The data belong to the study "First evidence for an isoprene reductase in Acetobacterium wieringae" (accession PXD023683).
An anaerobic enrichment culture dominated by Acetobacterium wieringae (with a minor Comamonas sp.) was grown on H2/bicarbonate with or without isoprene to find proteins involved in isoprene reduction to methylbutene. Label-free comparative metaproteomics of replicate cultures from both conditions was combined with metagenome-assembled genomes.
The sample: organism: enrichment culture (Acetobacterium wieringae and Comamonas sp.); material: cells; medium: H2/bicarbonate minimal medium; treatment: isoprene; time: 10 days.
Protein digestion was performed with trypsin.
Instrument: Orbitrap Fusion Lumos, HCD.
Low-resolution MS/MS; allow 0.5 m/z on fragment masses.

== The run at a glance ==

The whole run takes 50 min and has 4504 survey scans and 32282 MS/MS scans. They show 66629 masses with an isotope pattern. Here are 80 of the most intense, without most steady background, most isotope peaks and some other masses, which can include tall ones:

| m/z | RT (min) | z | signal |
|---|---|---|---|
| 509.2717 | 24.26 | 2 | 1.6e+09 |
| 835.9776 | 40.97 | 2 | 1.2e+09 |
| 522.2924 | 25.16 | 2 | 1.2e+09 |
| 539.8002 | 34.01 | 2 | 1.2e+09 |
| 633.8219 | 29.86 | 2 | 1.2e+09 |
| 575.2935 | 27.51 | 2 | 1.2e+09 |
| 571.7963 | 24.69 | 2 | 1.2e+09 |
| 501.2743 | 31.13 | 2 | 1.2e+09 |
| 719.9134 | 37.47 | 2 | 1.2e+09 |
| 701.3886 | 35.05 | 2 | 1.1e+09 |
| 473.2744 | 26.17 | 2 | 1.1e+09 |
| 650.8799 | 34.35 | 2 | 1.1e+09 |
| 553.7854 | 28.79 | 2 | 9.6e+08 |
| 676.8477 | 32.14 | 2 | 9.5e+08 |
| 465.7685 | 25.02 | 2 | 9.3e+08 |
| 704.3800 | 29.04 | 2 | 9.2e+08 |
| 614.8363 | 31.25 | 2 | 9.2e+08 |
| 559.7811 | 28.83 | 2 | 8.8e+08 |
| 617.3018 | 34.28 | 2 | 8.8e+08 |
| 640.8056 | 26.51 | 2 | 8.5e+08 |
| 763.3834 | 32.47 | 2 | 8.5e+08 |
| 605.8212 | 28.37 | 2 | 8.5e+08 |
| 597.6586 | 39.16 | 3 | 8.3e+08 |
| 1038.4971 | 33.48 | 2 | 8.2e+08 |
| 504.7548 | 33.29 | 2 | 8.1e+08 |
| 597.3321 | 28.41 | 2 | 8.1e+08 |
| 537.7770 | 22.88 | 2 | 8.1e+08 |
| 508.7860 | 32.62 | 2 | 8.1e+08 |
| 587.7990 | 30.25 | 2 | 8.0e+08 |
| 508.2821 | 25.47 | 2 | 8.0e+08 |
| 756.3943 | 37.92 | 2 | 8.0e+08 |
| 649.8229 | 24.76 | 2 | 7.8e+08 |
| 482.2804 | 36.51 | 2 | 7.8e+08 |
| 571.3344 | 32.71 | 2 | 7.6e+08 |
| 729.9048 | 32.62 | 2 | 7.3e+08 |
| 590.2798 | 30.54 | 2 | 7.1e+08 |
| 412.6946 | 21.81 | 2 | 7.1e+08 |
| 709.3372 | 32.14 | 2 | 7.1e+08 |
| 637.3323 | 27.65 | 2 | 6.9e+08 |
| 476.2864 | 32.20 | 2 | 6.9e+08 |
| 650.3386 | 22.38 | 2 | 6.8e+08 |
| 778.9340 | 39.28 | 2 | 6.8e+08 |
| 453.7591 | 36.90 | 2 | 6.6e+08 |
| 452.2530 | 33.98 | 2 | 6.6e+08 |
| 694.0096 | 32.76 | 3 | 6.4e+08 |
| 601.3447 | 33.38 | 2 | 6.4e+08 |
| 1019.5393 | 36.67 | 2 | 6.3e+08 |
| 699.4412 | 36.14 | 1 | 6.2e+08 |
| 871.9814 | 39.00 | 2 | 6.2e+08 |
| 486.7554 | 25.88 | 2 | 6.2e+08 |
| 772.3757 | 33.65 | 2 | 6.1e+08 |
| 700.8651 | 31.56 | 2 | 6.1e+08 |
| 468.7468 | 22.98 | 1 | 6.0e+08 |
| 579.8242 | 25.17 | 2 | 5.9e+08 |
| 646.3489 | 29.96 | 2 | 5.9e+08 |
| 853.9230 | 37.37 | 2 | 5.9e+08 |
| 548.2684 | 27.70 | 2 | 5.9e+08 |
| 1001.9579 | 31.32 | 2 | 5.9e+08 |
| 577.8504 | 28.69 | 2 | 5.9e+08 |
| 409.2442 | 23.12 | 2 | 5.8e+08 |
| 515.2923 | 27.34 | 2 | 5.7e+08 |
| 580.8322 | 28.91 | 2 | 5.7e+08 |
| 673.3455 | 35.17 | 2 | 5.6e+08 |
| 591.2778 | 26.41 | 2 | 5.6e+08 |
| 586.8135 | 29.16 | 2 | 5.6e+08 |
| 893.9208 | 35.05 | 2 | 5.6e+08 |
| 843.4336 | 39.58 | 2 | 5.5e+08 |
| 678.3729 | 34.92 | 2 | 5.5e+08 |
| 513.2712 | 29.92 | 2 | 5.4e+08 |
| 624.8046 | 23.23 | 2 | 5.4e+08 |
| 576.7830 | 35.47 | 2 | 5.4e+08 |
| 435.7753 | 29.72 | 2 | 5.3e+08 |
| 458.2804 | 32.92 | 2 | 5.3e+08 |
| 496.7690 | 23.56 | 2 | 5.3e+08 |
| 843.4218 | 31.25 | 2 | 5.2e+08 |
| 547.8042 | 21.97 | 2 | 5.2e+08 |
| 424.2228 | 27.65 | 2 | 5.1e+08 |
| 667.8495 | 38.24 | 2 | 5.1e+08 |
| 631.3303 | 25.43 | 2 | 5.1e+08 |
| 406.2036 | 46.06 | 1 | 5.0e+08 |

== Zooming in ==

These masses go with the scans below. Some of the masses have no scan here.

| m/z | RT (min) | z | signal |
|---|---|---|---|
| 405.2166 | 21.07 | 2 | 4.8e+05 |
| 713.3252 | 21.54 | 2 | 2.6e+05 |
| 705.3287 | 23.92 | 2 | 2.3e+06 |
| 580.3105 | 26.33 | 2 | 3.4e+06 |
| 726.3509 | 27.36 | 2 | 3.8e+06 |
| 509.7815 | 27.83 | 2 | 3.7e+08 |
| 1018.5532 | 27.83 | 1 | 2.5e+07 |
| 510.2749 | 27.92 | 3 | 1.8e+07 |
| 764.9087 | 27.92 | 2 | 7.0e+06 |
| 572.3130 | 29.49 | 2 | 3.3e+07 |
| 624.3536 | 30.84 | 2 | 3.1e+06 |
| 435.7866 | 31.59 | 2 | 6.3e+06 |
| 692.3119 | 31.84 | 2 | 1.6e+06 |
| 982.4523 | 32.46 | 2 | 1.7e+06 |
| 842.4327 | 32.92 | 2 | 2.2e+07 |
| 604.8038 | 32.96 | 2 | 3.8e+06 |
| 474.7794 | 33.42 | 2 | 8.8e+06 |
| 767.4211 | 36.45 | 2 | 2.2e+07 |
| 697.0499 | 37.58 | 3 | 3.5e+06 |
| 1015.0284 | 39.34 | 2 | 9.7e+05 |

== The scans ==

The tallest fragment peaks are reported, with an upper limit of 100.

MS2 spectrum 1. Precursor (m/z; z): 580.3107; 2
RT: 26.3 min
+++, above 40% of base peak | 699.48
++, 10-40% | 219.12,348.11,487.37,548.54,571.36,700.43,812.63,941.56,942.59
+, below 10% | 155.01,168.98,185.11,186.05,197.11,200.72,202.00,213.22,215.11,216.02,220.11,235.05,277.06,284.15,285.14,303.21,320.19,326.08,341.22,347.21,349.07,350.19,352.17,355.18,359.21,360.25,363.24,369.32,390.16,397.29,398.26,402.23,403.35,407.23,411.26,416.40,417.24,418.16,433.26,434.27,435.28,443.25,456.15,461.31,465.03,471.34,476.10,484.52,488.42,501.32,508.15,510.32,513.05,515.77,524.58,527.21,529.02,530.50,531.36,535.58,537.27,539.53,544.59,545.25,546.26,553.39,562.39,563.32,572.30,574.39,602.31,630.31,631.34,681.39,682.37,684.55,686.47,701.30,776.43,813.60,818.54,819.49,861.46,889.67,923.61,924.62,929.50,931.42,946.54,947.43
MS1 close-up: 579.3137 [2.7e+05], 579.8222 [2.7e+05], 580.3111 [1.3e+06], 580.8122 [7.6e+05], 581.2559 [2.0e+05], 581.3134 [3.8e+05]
Candidates: {"AM[+15.9949]EIPDAIRK": "almost certain, 99%"}
Annotated peaks:
219.12: b2
303.21: y2
348.11: b3
433.26: a4
443.25: b4-H2O
461.31: b4
487.37: y4
488.42: y4 isotope
571.36: p-H2O^2
602.31: y5
681.39: y6-H2O
699.48: y6
700.43: y6 isotope
812.63: y7
813.60: y7 isotope
923.61: y8-H2O
924.62: y8-H2O isotope
941.56: y8
942.59: y8 isotope

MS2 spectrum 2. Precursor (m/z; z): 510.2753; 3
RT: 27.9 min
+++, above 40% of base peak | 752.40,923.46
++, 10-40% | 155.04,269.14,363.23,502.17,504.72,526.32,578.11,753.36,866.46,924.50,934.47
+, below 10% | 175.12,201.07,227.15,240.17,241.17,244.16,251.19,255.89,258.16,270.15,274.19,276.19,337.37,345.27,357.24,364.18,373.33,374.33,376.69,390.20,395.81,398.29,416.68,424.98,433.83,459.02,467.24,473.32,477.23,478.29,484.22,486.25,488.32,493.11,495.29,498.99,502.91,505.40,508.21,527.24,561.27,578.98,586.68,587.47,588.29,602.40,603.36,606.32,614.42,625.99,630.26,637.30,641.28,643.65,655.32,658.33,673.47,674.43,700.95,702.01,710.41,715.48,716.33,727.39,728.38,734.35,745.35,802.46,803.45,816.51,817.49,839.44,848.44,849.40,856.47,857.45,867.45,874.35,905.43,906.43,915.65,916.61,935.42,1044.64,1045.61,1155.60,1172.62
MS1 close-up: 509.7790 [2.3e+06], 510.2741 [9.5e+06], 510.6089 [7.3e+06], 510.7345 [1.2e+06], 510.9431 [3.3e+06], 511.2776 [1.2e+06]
Candidates: {"KDIQEIEYHVVR": "almost certain, 99%"}
Annotated peaks:
175.12: y1
244.16: b2
274.19: y2
357.24: b3
373.33: y3
374.33: y3 isotope
502.17: b8-NH3^2
504.72: p-H2O^3
578.11: y9-H2O^2
614.42: b5
673.47: y5
674.43: y5 isotope
700.95: y11^2
727.39: b6
802.46: y6
803.45: y6 isotope
856.47: b7
915.65: y7
916.61: y7 isotope
1044.64: y8
1045.61: y8 isotope
1172.62: y9

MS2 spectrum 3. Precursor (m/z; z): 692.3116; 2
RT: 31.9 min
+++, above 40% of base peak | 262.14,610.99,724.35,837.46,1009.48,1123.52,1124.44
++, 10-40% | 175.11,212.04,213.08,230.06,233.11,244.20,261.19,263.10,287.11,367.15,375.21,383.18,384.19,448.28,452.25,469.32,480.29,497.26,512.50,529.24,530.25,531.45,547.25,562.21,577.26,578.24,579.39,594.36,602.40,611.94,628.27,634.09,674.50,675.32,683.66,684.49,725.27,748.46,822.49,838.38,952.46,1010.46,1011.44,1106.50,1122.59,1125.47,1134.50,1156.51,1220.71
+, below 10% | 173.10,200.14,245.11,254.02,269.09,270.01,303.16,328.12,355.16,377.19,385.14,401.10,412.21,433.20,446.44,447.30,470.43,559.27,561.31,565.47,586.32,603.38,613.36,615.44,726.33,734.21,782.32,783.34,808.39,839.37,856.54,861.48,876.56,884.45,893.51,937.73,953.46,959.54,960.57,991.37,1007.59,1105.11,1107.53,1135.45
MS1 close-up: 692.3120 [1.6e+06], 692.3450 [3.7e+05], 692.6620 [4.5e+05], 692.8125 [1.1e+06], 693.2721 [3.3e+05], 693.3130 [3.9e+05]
Candidates: {"YPNGDIFEADSR": "almost certain, 99%"}
Annotated peaks:
175.11: y1
233.11: a2
244.20: y2-H2O
261.19: b2
262.14: y2
375.21: b3
377.19: y3
448.28: y4
529.24: b5-H2O
547.25: b5
559.27: y5-H2O
577.26: y5
578.24: y5 isotope
610.99: y11^2
724.35: y6
725.27: y6 isotope
837.46: y7
838.38: y7 isotope
952.46: y8
953.46: y8 isotope
1007.59: b9
1009.48: y9
1010.46: y9 isotope
1106.50: y10-NH3
1107.53: y10-NH3 isotope
1122.59: b10
1123.52: y10
1124.44: y10 isotope
1220.71: y11

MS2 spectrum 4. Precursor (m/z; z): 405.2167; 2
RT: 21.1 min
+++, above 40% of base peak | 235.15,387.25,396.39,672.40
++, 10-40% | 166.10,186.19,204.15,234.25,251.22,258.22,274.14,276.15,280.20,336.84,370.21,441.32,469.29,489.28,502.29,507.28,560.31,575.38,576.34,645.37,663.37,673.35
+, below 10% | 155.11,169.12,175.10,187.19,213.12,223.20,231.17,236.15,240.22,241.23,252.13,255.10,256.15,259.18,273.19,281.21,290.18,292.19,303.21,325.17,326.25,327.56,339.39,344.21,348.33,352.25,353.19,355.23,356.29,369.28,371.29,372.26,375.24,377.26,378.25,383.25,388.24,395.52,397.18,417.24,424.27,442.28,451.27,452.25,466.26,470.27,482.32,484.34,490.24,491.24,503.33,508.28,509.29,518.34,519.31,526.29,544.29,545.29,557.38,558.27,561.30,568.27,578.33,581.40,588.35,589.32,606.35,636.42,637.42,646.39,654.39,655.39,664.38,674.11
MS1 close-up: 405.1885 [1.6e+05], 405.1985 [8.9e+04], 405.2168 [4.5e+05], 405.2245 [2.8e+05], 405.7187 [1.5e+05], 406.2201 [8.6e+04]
Candidates: {"HPGTNVGK": "almost certain, 99%"}
Annotated peaks:
186.19: y2-H2O
204.15: y2
235.15: b2
274.14: b3-H2O
292.19: b3
303.21: y3
336.84: y7^2
375.24: b4-H2O
396.39: p-H2O^2
417.24: y4
489.28: b5-H2O
507.28: b5
508.28: b5 isotope
518.34: y5
519.31: y5 isotope
557.38: y6-H2O
575.38: y6
576.34: y6 isotope
578.33: a6
588.35: b6-H2O
606.35: b6
645.37: b7-H2O
654.39: y7-H2O
663.37: b7
664.38: b7 isotope
672.40: y7
673.35: y7 isotope

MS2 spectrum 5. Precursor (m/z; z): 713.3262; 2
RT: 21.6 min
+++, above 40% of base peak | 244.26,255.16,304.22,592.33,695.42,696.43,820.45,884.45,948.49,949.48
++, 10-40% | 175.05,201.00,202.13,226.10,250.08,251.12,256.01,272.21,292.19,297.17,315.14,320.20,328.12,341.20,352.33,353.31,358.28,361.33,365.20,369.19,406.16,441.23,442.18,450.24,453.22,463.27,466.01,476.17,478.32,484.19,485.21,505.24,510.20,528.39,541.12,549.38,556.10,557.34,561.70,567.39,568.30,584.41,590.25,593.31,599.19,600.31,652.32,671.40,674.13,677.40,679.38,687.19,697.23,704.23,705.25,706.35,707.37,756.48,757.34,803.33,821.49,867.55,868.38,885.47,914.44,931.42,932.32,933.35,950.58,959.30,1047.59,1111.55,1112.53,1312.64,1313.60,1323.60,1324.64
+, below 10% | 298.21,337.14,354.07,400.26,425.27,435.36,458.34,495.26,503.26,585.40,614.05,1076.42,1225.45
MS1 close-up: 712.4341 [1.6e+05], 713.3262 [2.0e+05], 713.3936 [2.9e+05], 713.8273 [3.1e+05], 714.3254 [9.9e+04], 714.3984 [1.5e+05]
Candidates: {"ISNYQNNSM[+15.9949]NPK": "almost certain, 99%"}
Annotated peaks:
244.26: y2
297.17: b3-H2O
315.14: b3
341.20: y3-NH3
358.28: y3
450.24: a4
478.32: b4
505.24: y4
592.33: y5
593.31: y5 isotope
706.35: y6
820.45: y7
821.49: y7 isotope
931.42: y8-NH3
932.32: y8-NH3 isotope
948.49: y8
1111.55: y9
1225.45: y10
1312.64: y11

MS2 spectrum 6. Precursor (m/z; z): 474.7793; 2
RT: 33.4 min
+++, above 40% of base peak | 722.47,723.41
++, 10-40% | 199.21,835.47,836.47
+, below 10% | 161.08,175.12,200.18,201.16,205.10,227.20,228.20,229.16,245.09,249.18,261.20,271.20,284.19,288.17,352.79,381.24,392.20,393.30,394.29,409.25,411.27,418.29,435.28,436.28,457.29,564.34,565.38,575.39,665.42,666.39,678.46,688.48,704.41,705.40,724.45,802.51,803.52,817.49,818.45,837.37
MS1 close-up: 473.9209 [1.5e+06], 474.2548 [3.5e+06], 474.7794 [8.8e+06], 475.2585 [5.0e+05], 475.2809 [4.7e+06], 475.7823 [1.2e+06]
Candidates: {"IIGTEFIR": "almost certain, 99%"}
Annotated peaks:
175.12: y1
199.21: a2
227.20: b2
288.17: y2
435.28: y3
436.28: y3 isotope
564.34: y4
565.38: y4 isotope
665.42: y5
666.39: y5 isotope
704.41: y6-H2O
722.47: y6
723.41: y6 isotope
835.47: y7
836.47: y7 isotope

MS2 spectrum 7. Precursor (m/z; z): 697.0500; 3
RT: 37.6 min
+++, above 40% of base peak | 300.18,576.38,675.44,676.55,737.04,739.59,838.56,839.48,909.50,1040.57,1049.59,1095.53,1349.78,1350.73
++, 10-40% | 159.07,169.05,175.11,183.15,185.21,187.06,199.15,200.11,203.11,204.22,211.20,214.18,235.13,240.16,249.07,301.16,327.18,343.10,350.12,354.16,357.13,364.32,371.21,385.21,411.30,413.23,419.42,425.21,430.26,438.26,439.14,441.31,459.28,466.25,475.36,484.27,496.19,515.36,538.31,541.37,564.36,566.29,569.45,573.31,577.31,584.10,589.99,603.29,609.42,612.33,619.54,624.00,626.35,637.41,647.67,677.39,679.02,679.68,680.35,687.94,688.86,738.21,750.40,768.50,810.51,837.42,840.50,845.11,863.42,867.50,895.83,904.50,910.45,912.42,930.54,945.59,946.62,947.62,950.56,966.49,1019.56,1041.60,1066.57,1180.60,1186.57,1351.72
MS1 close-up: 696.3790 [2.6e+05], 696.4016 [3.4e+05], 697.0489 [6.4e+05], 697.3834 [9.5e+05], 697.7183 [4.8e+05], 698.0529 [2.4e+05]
Candidates: {"DALIAQKPLVMAYVTDNVK": "almost certain, 99%"}
Annotated peaks:
159.07: a2
187.06: b2
300.18: b3
413.23: b4
419.42: b8^2
475.36: y4
484.27: b5
576.38: y5
577.31: y5 isotope
612.33: b6
675.44: y6
676.55: y6 isotope
739.59: y13^2
838.56: y7
895.83: y16^2
909.50: y8
910.45: y8 isotope
950.56: b9
1040.57: y9
1041.60: y9 isotope
1049.59: b10
1349.78: y12
1350.73: y12 isotope

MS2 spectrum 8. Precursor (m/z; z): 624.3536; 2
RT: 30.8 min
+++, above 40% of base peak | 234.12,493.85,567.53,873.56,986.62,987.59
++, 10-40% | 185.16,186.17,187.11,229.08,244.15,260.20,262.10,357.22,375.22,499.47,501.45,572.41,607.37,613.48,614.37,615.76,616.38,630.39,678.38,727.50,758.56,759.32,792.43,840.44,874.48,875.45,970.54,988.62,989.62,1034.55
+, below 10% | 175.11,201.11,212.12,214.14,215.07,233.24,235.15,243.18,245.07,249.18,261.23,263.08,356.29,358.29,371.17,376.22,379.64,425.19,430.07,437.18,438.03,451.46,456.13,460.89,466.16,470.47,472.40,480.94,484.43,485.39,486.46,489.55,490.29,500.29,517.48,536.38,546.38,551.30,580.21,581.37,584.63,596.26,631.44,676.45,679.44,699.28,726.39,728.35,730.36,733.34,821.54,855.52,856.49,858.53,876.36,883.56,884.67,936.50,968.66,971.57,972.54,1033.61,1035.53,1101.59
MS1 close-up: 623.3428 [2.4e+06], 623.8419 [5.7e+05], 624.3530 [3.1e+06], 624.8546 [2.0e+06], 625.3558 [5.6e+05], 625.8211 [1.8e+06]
Candidates: {"NFIDKEQLLK": "almost certain, 99%"}
Annotated peaks:
234.12: a2
243.18: y2-NH3
244.15: b2-H2O
260.20: y2
262.10: b2
356.29: y3-NH3
357.22: b3-H2O
375.22: b3
376.22: b3 isotope
484.43: y4-NH3
490.29: b4
493.85: y8^2
501.45: y4
567.53: y9^2
615.76: p-H2O^2
630.39: y5
631.44: y5 isotope
730.36: b6-NH3
758.56: y6
855.52: y7-H2O
856.49: y7-NH3
873.56: y7
874.48: y7 isotope
970.54: b8-H2O
986.62: y8
987.59: y8 isotope
1101.59: b9

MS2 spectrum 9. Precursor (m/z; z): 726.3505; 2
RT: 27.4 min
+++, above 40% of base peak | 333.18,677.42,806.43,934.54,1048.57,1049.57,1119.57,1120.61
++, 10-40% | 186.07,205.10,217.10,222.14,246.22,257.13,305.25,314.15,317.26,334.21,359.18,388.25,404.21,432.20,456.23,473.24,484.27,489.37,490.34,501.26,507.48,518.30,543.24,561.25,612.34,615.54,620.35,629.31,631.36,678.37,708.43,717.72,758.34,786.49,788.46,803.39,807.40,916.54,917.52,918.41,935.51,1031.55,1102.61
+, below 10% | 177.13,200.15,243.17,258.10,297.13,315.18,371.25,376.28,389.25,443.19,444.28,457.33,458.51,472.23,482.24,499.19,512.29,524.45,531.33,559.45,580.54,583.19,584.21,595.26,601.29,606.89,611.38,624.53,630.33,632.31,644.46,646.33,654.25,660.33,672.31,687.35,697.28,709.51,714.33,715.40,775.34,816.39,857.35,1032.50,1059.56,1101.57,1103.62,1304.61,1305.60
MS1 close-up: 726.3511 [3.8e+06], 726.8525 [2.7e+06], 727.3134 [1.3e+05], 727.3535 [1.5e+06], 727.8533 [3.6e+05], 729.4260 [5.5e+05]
Candidates: {"FGQANQEGMTAAVK": "almost certain, 99%"}
Annotated peaks:
177.13: a2
205.10: b2
246.22: y2
305.25: a3
317.26: y3
333.18: b3
371.25: y4-NH3
376.28: a4
388.25: y4
389.25: y4 isotope
404.21: b4
472.23: y5-NH3
489.37: y5
490.34: y5 isotope
501.26: b5-NH3
518.30: b5
620.35: y6
624.53: y12^2
629.31: b6-NH3
630.33: b6-NH3 isotope
646.33: b6
660.33: y7-NH3
677.42: y7
678.37: y7 isotope
758.34: b7-NH3
775.34: b7
788.46: y8-H2O
806.43: y8
807.40: y8 isotope
916.54: y9-H2O
917.52: y9-NH3
918.41: y9-NH3 isotope
934.54: y9
935.51: y9 isotope
1031.55: y10-NH3
1032.50: y10-NH3 isotope
1048.57: y10
1049.57: y10 isotope
1101.57: y11-H2O
1119.57: y11
1120.61: y11 isotope
1304.61: y13
1305.60: b13

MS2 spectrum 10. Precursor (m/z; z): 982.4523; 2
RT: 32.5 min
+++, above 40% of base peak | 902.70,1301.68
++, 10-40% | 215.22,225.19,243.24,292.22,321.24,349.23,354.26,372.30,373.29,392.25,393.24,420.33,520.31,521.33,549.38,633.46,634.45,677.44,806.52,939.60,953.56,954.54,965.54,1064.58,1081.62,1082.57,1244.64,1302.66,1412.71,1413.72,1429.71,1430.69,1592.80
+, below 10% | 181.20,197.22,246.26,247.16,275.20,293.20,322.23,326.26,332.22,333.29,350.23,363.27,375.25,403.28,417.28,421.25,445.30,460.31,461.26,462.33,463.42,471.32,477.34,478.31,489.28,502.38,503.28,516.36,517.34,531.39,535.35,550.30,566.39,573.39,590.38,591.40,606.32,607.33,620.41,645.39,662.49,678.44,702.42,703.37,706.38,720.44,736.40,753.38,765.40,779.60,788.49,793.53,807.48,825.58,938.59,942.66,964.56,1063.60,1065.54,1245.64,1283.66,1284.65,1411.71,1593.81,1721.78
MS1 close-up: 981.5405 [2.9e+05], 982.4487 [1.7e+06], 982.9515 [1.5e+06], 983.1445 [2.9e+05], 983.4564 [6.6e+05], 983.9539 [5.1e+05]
Candidates: {"ELEYQGYQFEGAESSVK": "almost certain, 99%"}
Annotated peaks:
215.22: a2
225.19: b2-H2O
243.24: b2
246.26: y2
333.29: y3
354.26: b3-H2O
372.30: b3
403.28: y4-NH3
420.33: y4
477.34: y9^2
517.34: b4-H2O
531.39: y5-H2O
535.35: b4
549.38: y5
550.30: y5 isotope
620.41: y6
645.39: b5-H2O
677.44: y7
678.44: y7 isotope
702.42: b6-H2O
720.44: b6
788.49: y8-H2O
806.52: y8
807.48: y8 isotope
953.56: y9
954.54: y9 isotope
1063.60: y10-H2O
1064.58: y10-NH3
1065.54: y10-NH3 isotope
1081.62: y10
1082.57: y10 isotope
1244.64: y11
1245.64: y11 isotope
1283.66: y12-H2O
1284.65: y12-NH3
1301.68: y12
1302.66: y12 isotope
1411.71: y13-H2O
1412.71: y13-NH3
1413.72: y13-NH3 isotope
1429.71: y13
1430.69: y13 isotope
1592.80: y14
1593.81: y14 isotope
1721.78: y15

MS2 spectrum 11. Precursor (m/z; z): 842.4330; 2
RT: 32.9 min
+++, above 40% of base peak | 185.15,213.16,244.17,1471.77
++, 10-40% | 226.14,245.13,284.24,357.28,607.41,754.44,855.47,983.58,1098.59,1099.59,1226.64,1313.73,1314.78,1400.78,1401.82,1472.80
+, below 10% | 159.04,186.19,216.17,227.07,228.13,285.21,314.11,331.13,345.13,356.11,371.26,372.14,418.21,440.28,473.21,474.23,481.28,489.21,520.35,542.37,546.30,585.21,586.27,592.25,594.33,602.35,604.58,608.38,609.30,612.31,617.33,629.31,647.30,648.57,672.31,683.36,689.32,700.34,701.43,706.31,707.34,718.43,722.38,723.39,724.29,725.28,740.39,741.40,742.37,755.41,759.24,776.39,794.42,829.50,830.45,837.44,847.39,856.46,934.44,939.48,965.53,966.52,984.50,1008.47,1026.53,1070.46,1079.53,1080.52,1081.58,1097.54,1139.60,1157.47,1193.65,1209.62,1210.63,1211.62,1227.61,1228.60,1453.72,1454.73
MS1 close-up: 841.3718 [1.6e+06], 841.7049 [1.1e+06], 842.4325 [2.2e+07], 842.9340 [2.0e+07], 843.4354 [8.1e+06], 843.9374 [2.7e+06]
Candidates: {"VIASSQDQTFSYIPK": "almost certain, 99%"}
Annotated peaks:
185.15: a2
213.16: b2
226.14: y2-H2O
244.17: y2
284.24: b3
357.28: y3
371.26: b4
440.28: b5-H2O
520.35: y4
586.27: b6
607.41: y5
608.38: y5 isotope
683.36: b7-H2O
754.44: y6
755.41: y6 isotope
829.50: b8
837.44: y7-H2O
855.47: y7
856.46: y7 isotope
965.53: y8-H2O
966.52: y8-NH3
983.58: y8
984.50: y8 isotope
1080.52: y9-H2O
1098.59: y9
1099.59: y9 isotope
1209.62: y10-NH3
1226.64: y10
1227.61: y10 isotope
1313.73: y11
1314.78: y11 isotope
1400.78: y12
1401.82: y12 isotope
1453.72: y13-H2O
1454.73: y13-NH3
1471.77: y13
1472.80: y13 isotope

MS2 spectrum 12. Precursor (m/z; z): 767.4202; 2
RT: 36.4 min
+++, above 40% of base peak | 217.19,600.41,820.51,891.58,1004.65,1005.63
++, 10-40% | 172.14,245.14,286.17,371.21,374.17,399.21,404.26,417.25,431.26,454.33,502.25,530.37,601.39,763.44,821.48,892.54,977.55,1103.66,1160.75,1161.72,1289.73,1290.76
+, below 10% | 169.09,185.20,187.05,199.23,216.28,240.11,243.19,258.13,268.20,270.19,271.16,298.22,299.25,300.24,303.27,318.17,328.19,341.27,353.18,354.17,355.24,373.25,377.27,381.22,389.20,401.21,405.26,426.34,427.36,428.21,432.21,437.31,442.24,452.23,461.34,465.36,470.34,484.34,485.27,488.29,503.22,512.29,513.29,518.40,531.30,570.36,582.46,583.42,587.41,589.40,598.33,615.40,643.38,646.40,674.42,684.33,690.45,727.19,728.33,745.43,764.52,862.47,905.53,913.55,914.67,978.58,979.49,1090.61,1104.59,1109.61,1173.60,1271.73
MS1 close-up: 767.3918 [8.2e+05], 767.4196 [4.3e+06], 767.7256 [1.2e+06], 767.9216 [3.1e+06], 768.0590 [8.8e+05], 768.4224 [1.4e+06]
Candidates: {"MIEGVLAGYPVTGVK": "almost certain, 99%"}
Annotated peaks:
217.19: a2
245.14: b2
286.17: y3-NH3
303.27: y3
374.17: b3
404.26: y4
405.26: y4 isotope
431.26: b4
432.21: b4 isotope
502.25: a5
512.29: b5-H2O
530.37: b5
531.30: b5 isotope
582.46: y6-H2O
583.42: y6-NH3
600.41: y6
601.39: y6 isotope
615.40: a6
643.38: b6
745.43: y7-H2O
763.44: y7
764.52: y7 isotope
820.51: y8
821.48: y8 isotope
891.58: y9
892.54: y9 isotope
1004.65: y10
1005.63: y10 isotope
1103.66: y11
1104.59: y11 isotope
1160.75: y12
1161.72: y12 isotope
1271.73: y13-H2O
1289.73: y13
1290.76: y13 isotope

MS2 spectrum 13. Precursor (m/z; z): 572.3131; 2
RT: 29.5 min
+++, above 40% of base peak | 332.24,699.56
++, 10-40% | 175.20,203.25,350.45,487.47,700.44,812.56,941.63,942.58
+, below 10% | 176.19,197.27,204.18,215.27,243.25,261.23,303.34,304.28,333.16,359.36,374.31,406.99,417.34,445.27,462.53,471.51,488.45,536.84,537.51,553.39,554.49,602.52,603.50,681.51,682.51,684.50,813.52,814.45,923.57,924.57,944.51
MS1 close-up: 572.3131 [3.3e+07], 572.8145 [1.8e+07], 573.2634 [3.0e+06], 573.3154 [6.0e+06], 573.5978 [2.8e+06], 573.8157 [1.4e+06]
Relative to scan 1, this peptide measures about 16.00 Da lighter. Recurring here: scan 1's y2, y4, y5, y6, y7 and y8. Moved by the same mass: scan 1's b2 to 203.25, b3 to 332.24, b4 to 445.27.
Candidates: {"AMEIPDAIRK": "almost certain, 99%"}
Annotated peaks:
175.20: a2
203.25: b2
303.34: y2
332.24: b3
350.45: y6^2
406.99: y7^2
417.34: a4
445.27: b4
471.51: y8^2
487.47: y4
488.45: y4 isotope
602.52: y5
603.50: y5 isotope
682.51: y6-NH3
699.56: y6
700.44: y6 isotope
812.56: y7
941.63: y8
942.58: y8 isotope

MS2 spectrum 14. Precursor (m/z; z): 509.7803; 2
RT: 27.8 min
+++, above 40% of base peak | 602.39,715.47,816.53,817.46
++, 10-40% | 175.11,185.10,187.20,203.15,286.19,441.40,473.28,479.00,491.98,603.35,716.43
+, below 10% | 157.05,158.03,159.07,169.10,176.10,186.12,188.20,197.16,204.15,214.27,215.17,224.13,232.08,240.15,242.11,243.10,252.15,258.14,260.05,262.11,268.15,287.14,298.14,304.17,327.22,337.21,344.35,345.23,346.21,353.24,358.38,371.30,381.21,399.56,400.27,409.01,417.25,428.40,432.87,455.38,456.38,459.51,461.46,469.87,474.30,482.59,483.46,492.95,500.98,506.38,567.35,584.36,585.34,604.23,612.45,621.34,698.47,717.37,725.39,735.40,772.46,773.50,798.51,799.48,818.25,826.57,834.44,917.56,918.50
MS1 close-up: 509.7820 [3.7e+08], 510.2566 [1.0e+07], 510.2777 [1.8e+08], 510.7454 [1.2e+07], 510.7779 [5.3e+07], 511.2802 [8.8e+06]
Candidates: {"TTTIEQLGR": "almost certain, 99%"}
Annotated peaks:
175.11: a2 or y1
185.10: b2-H2O
203.15: b2
215.17: y2-NH3
232.08: y2
286.19: b3-H2O
304.17: b3
345.23: y3
358.38: y6^2
456.38: y4-NH3
473.28: y4
474.30: y4 isotope
500.98: p-H2O^2
584.36: y5-H2O
602.39: y5
603.35: y5 isotope
715.47: y6
716.43: y6 isotope
798.51: y7-H2O
816.53: y7
817.46: y7 isotope
917.56: y8
918.50: y8 isotope

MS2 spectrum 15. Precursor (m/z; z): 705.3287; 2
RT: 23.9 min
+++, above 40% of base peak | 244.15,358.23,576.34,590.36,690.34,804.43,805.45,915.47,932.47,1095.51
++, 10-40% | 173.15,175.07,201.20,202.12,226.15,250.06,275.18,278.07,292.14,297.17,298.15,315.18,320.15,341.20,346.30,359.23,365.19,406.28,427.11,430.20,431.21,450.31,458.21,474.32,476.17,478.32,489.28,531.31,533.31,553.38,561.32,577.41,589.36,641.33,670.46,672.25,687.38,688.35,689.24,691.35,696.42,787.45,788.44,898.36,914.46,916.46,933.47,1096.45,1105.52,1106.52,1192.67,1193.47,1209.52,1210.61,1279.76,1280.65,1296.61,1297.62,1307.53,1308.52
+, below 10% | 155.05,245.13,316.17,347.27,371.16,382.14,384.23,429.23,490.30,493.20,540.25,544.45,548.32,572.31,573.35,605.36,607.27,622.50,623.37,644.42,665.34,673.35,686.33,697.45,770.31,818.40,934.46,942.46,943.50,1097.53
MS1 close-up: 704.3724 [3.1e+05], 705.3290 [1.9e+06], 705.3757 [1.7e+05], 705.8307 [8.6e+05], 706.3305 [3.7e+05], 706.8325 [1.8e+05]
Compared with scan 5, this peptide measures about 15.99 Da lighter. The peaks in common include that scan's b3, b4, y2 and y3. Shifted by that mass: that scan's y4 to 489.28, y5 to 576.34, y6 to 690.34, y7 to 804.43, y8 to 932.47.
Candidates: {"ISNYQNNSMNPK": "almost certain, 99%"}
Annotated peaks:
173.15: a2
201.20: b2
226.15: y2-H2O
244.15: y2
297.17: b3-H2O
315.18: b3
341.20: y3-NH3
358.23: y3
359.23: y3 isotope
450.31: a4
478.32: b4
489.28: y4
490.30: y4 isotope
548.32: y9^2
576.34: y5
577.41: y5 isotope
589.36: b5-NH3
605.36: y10^2
690.34: y6
691.35: y6 isotope
696.42: p-H2O^2
804.43: y7
805.45: y7 isotope
914.46: y8-H2O
915.47: y8-NH3
916.46: y8-NH3 isotope
932.47: y8
933.47: y8 isotope
1095.51: y9
1096.45: y9 isotope
1209.52: y10
1210.61: y10 isotope
1296.61: y11
1297.62: y11 isotope

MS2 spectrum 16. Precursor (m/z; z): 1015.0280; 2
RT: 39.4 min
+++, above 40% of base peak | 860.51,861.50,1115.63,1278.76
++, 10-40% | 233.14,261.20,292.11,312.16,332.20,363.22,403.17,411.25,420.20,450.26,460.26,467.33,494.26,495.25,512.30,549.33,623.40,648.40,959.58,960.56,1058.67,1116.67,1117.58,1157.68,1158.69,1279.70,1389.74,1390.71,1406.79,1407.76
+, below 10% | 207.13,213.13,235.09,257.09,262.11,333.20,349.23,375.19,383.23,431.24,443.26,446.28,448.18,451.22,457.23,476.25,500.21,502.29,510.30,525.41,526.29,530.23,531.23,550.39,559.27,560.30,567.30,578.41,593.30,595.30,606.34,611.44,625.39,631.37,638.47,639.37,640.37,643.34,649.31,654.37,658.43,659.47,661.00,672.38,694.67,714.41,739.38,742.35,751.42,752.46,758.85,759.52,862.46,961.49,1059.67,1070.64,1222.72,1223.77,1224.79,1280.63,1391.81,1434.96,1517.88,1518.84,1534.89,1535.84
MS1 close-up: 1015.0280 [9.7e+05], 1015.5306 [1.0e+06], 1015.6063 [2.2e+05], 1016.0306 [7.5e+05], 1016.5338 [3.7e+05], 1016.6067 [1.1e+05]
Candidates: {"LFAYQQYGVVPDVVTMAK": "almost certain, 99%"}
Annotated peaks:
233.14: a2
261.20: b2
332.20: b3
349.23: y3
450.26: y4
451.22: y4 isotope
467.33: a4
495.25: b4
549.33: y5
595.30: a5
606.34: b5-NH3
623.40: b5
648.40: y6
649.31: y6 isotope
751.42: b6
860.51: y8
861.50: y8 isotope
959.58: y9
960.56: y9 isotope
1058.67: y10
1059.67: y10 isotope
1070.64: b9
1115.63: y11
1116.67: y11 isotope
1278.76: y12
1279.70: y12 isotope
1389.74: y13-NH3
1390.71: y13-NH3 isotope
1406.79: y13
1407.76: y13 isotope
1517.88: y14-NH3
1518.84: y14-NH3 isotope
1534.89: y14
1535.84: y14 isotope

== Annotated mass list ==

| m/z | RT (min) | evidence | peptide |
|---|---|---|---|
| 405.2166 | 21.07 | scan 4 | HPGTNVGK |
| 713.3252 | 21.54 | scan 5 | ISNYQNNSM[+15.9949]NPK |
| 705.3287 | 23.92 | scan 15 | ISNYQNNSMNPK |
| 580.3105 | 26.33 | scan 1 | AM[+15.9949]EIPDAIRK |
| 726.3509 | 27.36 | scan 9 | FGQANQEGMTAAVK |
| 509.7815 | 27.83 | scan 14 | TTTIEQLGR |
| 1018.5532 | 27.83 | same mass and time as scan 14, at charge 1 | TTTIEQLGR |
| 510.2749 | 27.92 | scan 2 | KDIQEIEYHVVR |
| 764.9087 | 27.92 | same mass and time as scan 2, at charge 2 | KDIQEIEYHVVR |
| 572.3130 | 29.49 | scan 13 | AMEIPDAIRK |
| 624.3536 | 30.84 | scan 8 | NFIDKEQLLK |
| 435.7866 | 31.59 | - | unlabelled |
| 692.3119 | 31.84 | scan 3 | YPNGDIFEADSR |
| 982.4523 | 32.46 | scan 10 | ELEYQGYQFEGAESSVK |
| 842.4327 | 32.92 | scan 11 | VIASSQDQTFSYIPK |
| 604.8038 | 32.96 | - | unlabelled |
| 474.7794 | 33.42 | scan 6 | IIGTEFIR |
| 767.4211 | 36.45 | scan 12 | MIEGVLAGYPVTGVK |
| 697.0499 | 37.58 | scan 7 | DALIAQKPLVMAYVTDNVK |
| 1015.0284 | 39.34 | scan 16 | LFAYQQYGVVPDVVTMAK |